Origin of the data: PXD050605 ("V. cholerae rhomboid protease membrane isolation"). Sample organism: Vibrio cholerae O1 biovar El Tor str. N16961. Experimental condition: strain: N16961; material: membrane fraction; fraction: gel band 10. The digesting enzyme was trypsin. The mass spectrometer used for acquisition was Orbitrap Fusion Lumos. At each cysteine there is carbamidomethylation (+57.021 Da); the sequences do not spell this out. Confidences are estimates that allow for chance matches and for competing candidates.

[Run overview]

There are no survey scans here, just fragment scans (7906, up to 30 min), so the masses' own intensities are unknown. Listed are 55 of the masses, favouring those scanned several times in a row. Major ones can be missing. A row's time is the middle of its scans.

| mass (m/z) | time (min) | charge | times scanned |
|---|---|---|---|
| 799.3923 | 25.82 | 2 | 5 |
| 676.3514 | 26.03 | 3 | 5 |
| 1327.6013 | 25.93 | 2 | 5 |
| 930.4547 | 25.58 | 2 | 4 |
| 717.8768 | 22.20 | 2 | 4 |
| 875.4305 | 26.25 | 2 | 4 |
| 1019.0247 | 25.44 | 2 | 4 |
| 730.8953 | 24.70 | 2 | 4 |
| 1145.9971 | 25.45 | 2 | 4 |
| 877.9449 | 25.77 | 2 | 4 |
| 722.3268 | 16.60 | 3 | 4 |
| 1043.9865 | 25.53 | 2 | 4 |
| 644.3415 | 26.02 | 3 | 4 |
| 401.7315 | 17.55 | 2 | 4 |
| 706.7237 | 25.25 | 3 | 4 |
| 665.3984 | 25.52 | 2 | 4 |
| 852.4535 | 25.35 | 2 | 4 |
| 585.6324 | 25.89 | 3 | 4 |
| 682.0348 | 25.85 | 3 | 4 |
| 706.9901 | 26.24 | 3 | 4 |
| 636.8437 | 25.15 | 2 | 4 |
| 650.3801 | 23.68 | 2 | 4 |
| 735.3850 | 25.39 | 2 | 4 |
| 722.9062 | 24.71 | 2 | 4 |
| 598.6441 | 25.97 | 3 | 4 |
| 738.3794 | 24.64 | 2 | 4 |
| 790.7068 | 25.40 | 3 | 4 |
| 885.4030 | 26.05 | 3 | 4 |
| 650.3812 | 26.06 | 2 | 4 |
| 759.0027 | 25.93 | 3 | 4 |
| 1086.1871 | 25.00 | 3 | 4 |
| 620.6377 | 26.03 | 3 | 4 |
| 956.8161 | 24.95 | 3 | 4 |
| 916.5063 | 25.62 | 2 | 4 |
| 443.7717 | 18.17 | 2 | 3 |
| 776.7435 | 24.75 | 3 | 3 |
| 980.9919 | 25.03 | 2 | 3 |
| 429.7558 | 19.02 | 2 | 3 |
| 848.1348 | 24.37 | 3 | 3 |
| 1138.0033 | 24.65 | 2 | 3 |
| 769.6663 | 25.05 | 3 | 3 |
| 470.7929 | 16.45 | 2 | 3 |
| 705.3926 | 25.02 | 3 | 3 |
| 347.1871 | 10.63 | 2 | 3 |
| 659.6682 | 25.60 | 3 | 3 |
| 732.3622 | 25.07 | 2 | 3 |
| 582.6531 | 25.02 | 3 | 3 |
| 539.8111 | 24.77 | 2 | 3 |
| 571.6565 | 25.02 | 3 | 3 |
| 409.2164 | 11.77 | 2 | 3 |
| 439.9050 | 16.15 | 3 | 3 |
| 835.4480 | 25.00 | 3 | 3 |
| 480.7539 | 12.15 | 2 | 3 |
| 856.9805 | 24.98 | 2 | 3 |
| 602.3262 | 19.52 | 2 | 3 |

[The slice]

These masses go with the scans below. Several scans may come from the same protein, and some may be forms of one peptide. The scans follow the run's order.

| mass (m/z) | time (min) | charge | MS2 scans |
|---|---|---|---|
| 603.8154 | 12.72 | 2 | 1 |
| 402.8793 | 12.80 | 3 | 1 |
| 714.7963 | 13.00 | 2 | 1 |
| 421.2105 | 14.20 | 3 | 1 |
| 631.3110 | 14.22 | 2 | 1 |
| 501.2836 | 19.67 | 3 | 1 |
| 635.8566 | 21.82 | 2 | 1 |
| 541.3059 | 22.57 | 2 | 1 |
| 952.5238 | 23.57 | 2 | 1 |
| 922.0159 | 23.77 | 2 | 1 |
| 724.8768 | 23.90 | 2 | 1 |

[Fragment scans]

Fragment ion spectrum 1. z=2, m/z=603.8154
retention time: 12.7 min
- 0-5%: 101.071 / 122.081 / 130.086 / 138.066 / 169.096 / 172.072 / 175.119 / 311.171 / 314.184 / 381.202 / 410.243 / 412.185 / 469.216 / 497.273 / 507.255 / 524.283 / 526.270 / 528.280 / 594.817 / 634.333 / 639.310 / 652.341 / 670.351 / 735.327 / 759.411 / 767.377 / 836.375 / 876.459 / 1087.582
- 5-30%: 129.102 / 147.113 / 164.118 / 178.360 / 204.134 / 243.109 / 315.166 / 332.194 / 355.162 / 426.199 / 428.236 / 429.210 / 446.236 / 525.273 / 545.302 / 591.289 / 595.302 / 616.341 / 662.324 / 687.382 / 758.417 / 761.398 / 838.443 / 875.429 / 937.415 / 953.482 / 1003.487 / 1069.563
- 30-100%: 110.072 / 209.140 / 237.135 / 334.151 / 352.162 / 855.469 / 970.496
Labelled peaks: 147.113 y1+; 204.134 y2+; 332.194 y3+; 446.236 y4+; 545.302 y5+; 616.341 y6+; 687.382 y7+; 758.417 y8+; 855.469 y9+; 428.236 y9++; 970.496 y10+; 1069.563 y11+; 237.135 b2+; 352.162 b3+; 591.289 b6+; 662.324 b7+; 761.398 b8+; 381.202 b8++; 875.429 b9+; 1003.487 b10+; 129.102 y1-H2O+; 130.086 y1-NH3+; 314.184 y3-H2O+; 315.166 y3-NH3+; 429.210 y4-NH3+; 528.280 y5-NH3+; 670.351 y7-NH3+; 838.443 y9-NH3+; 334.151 b3-H2O+; 209.140 a2+; 634.333 a7+; 594.817 precursor-H2O++; 595.302 precursor-NH3++; 169.096 internal-PA; 243.109 internal-NQ; 311.171 internal-PAAA; 355.162 internal-DPAA; 410.243 internal-PAAAV; 524.283 internal-PAAAVN; 101.071 Q immonium; 110.072 H immonium
Best match: HVDPAAAVNQGK
Match confidence: 99%
Not ruled out: none found
Protein: Succinate dehydrogenase iron-sulfur subunit (VC_2657, Q9KNS4)

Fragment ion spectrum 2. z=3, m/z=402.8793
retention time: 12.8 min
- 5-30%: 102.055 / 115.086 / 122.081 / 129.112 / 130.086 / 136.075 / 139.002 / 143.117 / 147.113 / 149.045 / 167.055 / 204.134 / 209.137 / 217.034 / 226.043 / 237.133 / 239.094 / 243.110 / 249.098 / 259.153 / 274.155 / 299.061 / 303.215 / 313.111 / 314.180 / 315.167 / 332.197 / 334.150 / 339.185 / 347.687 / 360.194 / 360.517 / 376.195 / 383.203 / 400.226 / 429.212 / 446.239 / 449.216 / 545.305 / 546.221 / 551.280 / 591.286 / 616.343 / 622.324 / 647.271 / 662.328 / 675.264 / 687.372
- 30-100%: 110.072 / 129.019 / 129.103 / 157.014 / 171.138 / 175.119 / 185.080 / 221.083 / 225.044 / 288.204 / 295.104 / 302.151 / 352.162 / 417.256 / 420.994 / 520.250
The same neutral mass as scan 1, at another charge and at about the same time. Recurring here: scan 1's b7+, y1+, y2+, y3+, y4+, y5+, y6+ and y7+.
Labelled peaks: 147.113 y1+; 204.134 y2+; 332.197 y3+; 446.239 y4+; 545.305 y5+; 616.343 y6+; 687.372 y7+; 237.133 b2+; 352.162 b3+; 449.216 b4+; 520.250 b5+; 591.286 b6+; 662.328 b7+; 129.103 y1-H2O+; 130.086 y1-NH3+; 314.180 y3-H2O+; 315.167 y3-NH3+; 429.212 y4-NH3+; 334.150 b3-H2O+; 209.137 a2+; 110.072 H immonium
Best match: HVDPAAAVNQGK
Match confidence: 99%
Not ruled out: none found
Protein: Succinate dehydrogenase iron-sulfur subunit (VC_2657, Q9KNS4)

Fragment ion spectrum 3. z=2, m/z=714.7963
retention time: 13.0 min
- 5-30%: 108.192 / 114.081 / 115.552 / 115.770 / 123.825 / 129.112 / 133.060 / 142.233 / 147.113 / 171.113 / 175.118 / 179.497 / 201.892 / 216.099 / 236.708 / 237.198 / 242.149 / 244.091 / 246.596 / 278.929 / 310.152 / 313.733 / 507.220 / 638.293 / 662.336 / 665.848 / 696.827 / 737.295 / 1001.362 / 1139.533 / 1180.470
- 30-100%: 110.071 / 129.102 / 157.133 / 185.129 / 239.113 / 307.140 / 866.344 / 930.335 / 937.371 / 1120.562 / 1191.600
Labelled peaks: 147.113 y1+; 307.140 y2+; 507.220 y4+; 930.335 y7+; 1001.362 y8+; 185.129 b2+; 129.102 y1-H2O+; 737.295 y6-CH4SO+; 937.371 y8-CH4SO+; 157.133 a2+
Best match: AIDQAEM[Oxidation]M[Oxidation]AECK
Match confidence: 99%
Not ruled out: none found
Protein: Cell division protein FtsA (ftsA, Q9KPH0)

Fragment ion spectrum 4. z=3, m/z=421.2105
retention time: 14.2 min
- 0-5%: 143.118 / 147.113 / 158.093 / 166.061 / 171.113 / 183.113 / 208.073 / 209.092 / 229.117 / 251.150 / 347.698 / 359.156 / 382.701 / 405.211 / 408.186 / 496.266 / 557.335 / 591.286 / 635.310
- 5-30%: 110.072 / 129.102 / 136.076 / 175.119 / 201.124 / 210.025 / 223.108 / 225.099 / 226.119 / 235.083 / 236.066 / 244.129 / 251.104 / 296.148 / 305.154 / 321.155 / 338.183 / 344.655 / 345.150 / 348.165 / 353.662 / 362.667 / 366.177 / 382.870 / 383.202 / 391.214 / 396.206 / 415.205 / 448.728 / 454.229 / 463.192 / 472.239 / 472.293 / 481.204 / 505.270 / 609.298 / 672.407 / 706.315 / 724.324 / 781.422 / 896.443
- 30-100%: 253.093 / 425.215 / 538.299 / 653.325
Labelled peaks: 175.119 y1+; 338.183 y2+; 425.215 y3+; 538.299 y4+; 653.325 y5+; 781.422 y6+; 391.214 y6++; 896.443 y7+; 448.728 y7++; 505.270 y8++; 382.870 y9+++; 253.093 b2+; 366.177 b3+; 481.204 b4+; 609.298 b5+; 305.154 b5++; 724.324 b6+; 362.667 b6++; 158.093 y1-NH3+; 321.155 y2-NH3+; 408.186 y3-NH3+; 635.310 y5-H2O+; 382.701 y6-NH3++; 496.266 y8-H2O++; 235.083 b2-H2O+; 348.165 b3-H2O+; 463.192 b4-H2O+; 591.286 b5-H2O+; 296.148 b5-H2O++; 706.315 b6-H2O+; 353.662 b6-H2O++; 225.099 a2+; 415.205 precursor-H2O+++; 183.113 internal-LS-H2O; 201.124 internal-LS; 223.108 internal-SY-CO; 229.117 internal-LD; 244.129 internal-DK; 251.104 internal-SY; 251.150 internal-HL; 359.156 internal-DKD; 472.239 internal-LDKD; 110.072 H immonium; 136.076 Y immonium; 383.202 y9+++ M+1
Best match: DHLDKDLSYR
Match confidence: 99%
Not ruled out: none found
Protein: Succinate dehydrogenase iron-sulfur subunit (VC_2657, Q9KNS4)

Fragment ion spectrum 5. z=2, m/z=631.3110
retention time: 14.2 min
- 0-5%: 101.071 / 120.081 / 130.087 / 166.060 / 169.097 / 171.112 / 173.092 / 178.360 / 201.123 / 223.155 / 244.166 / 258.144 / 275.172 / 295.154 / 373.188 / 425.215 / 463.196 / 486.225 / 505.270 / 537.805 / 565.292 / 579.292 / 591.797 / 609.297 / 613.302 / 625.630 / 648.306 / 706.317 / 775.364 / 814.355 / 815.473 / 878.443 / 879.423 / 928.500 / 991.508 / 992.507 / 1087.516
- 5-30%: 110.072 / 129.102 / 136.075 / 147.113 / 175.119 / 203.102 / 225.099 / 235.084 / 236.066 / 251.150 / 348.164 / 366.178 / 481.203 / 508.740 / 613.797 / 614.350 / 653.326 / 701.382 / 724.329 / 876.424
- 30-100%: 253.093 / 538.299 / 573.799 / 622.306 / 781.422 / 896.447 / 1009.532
The same neutral mass as scan 4, in a different charge state and at about the same time. Recurring here: scan 4's b6+, y1+, y3+, y4+, y5+, y6+, y7+ and y8++.
Labelled peaks: 175.119 y1+; 425.215 y3+; 538.299 y4+; 653.326 y5+; 781.422 y6+; 896.447 y7+; 1009.532 y8+; 505.270 y8++; 573.799 y9++; 253.093 b2+; 366.178 b3+; 481.203 b4+; 609.297 b5+; 724.329 b6+; 878.443 y7-H2O+; 879.423 y7-NH3+; 992.507 y8-NH3+; 235.084 b2-H2O+; 348.164 b3-H2O+; 463.196 b4-H2O+; 706.317 b6-H2O+; 225.099 a2+; 622.306 precursor-H2O++; 201.123 internal-LS; 223.155 internal-HL-CO; 251.150 internal-HL; 110.072 H immonium; 136.075 Y immonium
Best match: DHLDKDLSYR
Match confidence: 99%
Not ruled out: none found
Protein: Succinate dehydrogenase iron-sulfur subunit (VC_2657, Q9KNS4)

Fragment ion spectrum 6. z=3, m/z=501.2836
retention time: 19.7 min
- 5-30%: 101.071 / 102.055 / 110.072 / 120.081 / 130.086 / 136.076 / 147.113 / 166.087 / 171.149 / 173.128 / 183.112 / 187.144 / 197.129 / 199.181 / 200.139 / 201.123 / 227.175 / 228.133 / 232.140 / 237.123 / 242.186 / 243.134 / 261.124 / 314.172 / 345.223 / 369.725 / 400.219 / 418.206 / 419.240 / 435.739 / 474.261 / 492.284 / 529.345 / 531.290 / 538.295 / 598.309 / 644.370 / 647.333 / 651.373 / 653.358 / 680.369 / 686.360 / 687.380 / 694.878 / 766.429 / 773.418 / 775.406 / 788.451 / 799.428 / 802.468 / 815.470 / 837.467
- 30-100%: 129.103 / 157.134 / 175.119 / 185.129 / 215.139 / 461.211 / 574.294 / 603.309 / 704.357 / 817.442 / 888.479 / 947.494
Labelled peaks: 175.119 y1+; 461.211 y4+; 574.294 y5+; 687.380 y6+; 947.494 y8+; 538.295 y9++; 694.878 y12++; 243.134 b2+; 314.172 b3+; 815.470 b7+; 215.139 a2+; 102.055 E immonium; 136.076 Y immonium
Best match: LEAIKPYIIGNDR
Match confidence: 99%
Not ruled out: none found
Protein: Succinate dehydrogenase iron-sulfur subunit (VC_2657, Q9KNS4)

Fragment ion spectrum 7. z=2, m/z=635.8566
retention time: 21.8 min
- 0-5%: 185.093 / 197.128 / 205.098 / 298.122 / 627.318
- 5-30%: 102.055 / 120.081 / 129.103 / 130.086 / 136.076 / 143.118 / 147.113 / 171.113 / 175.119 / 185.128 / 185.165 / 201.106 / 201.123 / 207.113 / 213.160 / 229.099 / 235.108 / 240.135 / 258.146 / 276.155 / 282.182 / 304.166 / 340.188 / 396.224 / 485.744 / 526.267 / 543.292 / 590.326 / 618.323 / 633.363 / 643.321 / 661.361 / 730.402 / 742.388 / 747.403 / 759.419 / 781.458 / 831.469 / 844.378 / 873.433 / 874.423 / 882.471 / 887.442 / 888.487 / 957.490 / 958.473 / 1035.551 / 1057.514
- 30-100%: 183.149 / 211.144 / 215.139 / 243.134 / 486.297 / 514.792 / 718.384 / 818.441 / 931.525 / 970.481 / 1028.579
Labelled peaks: 147.113 y1+; 276.155 y2+; 486.297 y4+; 633.363 y5+; 747.403 y6+; 818.441 y7+; 931.525 y8+; 1028.579 y9+; 514.792 y9++; 243.134 b2+; 340.188 b3+; 882.471 b8+; 129.103 y1-H2O+; 130.086 y1-NH3+; 258.146 y2-H2O+; 215.139 a2+; 183.149 internal-PL-CO; 185.128 internal-LA; 211.144 internal-PL; 282.182 internal-PLA; 396.224 internal-PLAN; 543.292 internal-PLANF; 102.055 E immonium; 120.081 F immonium
Best match: IEPLANFPIEK
Match confidence: 99%
Not ruled out: none found
Protein: Succinate dehydrogenase iron-sulfur subunit (VC_2657, Q9KNS4)

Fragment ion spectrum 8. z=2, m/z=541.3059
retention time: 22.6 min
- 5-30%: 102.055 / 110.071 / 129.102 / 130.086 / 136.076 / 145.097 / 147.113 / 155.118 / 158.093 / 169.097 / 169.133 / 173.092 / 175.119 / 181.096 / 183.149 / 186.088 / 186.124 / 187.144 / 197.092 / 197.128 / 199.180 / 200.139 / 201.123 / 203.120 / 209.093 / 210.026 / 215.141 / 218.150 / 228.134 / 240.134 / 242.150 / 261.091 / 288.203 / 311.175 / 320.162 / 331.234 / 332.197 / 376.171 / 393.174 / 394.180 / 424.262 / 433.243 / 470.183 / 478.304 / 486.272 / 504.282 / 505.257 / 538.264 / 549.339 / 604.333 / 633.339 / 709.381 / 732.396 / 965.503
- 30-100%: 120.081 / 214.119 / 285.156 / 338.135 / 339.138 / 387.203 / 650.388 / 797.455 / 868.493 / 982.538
Labelled peaks: 147.113 y1+; 218.150 y2+; 331.234 y3+; 478.304 y4+; 549.339 y5+; 650.388 y6+; 797.455 y7+; 868.493 y8+; 982.538 y9+; 214.119 b2+; 285.156 b3+; 129.102 y1-H2O+; 130.086 y1-NH3+; 200.139 y2-H2O+; 201.123 y2-NH3+; 965.503 y9-NH3+; 197.092 b2-NH3+; 186.124 a2+; 145.097 internal-TA-CO; 158.093 internal-NA-CO; 173.092 internal-TA; 186.088 internal-NA; 320.162 internal-AFT; 332.197 internal-AFL; 433.243 internal-TAFL; 120.081 F immonium
Best match: VNAFTAFLAK
Match confidence: 99%
Not ruled out: none found
Protein: Lipid-A-disaccharide synthase (lpxB, Q9KPW5)

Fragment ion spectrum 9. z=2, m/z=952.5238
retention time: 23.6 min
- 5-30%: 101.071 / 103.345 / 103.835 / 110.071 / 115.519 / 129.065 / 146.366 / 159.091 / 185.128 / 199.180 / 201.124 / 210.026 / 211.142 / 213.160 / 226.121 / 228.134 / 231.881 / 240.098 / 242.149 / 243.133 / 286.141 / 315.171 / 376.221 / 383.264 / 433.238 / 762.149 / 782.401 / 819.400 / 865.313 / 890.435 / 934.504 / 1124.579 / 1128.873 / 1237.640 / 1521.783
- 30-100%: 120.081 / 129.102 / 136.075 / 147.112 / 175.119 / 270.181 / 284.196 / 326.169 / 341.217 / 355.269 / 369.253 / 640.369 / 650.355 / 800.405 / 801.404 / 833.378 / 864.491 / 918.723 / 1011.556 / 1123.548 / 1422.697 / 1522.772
Labelled peaks: 147.112 y1+; 650.355 y6+; 864.491 y8+; 1123.548 y11+; 1422.697 y14+; 1521.783 y15+; 284.196 b3+; 383.264 b4+; 129.102 y1-H2O+; 355.269 a4+; 270.181 internal-GIV; 286.141 internal-VGE; 120.081 F immonium
Best match: IGIVVGELSGDTLGEGFIK
Match confidence: 90%
Not ruled out: none found
Protein: Lipid-A-disaccharide synthase (lpxB, Q9KPW5)

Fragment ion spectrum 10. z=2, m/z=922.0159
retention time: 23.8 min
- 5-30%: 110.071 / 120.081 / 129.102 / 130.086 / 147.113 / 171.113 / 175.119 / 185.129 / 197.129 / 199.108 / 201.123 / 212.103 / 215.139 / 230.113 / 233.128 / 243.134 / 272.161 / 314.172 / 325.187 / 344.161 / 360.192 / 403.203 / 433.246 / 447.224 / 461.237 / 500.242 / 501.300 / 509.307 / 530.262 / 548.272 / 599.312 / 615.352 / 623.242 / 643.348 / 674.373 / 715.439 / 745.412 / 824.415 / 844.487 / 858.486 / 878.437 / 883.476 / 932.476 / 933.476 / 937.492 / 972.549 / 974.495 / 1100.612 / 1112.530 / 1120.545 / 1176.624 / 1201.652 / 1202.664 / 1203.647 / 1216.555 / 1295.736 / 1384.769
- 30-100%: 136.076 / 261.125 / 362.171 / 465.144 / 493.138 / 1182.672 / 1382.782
Labelled peaks: 147.113 y1+; 674.373 y6+; 745.412 y7+; 858.486 y8+; 1182.672 y11+; 1295.736 y12+; 1382.782 y13+; 199.108 b2+; 362.171 b3+; 461.237 b4+; 548.272 b5+; 129.102 y1-H2O+; 130.086 y1-NH3+; 344.161 b3-H2O+; 530.262 b5-H2O+; 643.348 b6-H2O+; 171.113 a2+; 433.246 a4+; 185.129 internal-LA; 201.123 internal-SL; 212.103 internal-PN; 215.139 internal-EL-CO; 233.128 internal-PY-CO; 243.134 internal-EL; 261.125 internal-PY; 325.187 internal-LPN; 360.192 internal-PYV; 447.224 internal-PYVS; 509.307 internal-PNILA; 136.076 Y immonium
Best match: TPYVSLPNILAGEELVK
Match confidence: 99%
Not ruled out: none found
Protein: Lipid-A-disaccharide synthase (lpxB, Q9KPW5)

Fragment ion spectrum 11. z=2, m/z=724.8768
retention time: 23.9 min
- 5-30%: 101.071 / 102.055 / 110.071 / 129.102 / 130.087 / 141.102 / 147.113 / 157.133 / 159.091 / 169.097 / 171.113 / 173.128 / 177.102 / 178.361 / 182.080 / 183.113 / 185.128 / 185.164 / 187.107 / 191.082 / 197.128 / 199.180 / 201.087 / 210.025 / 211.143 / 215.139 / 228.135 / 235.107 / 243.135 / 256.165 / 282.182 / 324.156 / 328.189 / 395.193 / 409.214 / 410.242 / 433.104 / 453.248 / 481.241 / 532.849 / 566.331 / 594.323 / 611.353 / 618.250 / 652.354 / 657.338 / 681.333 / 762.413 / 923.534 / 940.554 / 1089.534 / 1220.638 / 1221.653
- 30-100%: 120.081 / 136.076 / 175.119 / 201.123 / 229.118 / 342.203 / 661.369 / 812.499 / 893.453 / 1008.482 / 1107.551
Labelled peaks: 175.119 y1+; 661.369 y5+; 762.413 y6+; 893.453 y7+; 1008.482 y8+; 1107.551 y9+; 1220.638 y10+; 229.118 b2+; 342.203 b3+; 1089.534 y9-H2O+; 201.123 a2+; 215.139 internal-IE-CO; 243.135 internal-IE; 328.189 internal-IVD; 102.055 E immonium; 120.081 F immonium
Best match: DLIVDMTPFIER
Match confidence: 99%
Not ruled out: none found
Protein: Succinate dehydrogenase iron-sulfur subunit (VC_2657, Q9KNS4)

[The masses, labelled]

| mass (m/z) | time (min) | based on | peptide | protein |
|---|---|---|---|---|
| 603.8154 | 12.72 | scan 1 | HVDPAAAVNQGK | Succinate dehydrogenase iron-sulfur subunit (Q9KNS4) |
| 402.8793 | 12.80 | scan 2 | HVDPAAAVNQGK | Succinate dehydrogenase iron-sulfur subunit (Q9KNS4) |
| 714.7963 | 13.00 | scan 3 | AIDQAEM[Oxidation]M[Oxidation]AECK | ftsA |
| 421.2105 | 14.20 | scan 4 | DHLDKDLSYR | Succinate dehydrogenase iron-sulfur subunit (Q9KNS4) |
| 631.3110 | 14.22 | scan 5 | DHLDKDLSYR | Succinate dehydrogenase iron-sulfur subunit (Q9KNS4) |
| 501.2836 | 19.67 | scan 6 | LEAIKPYIIGNDR | Succinate dehydrogenase iron-sulfur subunit (Q9KNS4) |
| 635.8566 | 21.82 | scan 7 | IEPLANFPIEK | Succinate dehydrogenase iron-sulfur subunit (Q9KNS4) |
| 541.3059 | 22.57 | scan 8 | VNAFTAFLAK | lpxB |
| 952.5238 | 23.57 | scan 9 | IGIVVGELSGDTLGEGFIK | lpxB |
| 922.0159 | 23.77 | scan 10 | TPYVSLPNILAGEELVK | lpxB |
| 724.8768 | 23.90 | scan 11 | DLIVDMTPFIER | Succinate dehydrogenase iron-sulfur subunit (Q9KNS4) |

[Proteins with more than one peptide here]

- Scans 1, 2, 4, 5, 6, 7 and 11: 5 peptides of Succinate dehydrogenase iron-sulfur subunit (VC_2657, Q9KNS4). These scans cover residues 46-55, 91-126 and 218-229 of its 252 residues.
- Scans 8, 9 and 10: 3 peptides of Lipid-A-disaccharide synthase (lpxB, Q9KPW5). These scans cover residues 7-25, 293-302 and 307-323 of its 379 residues.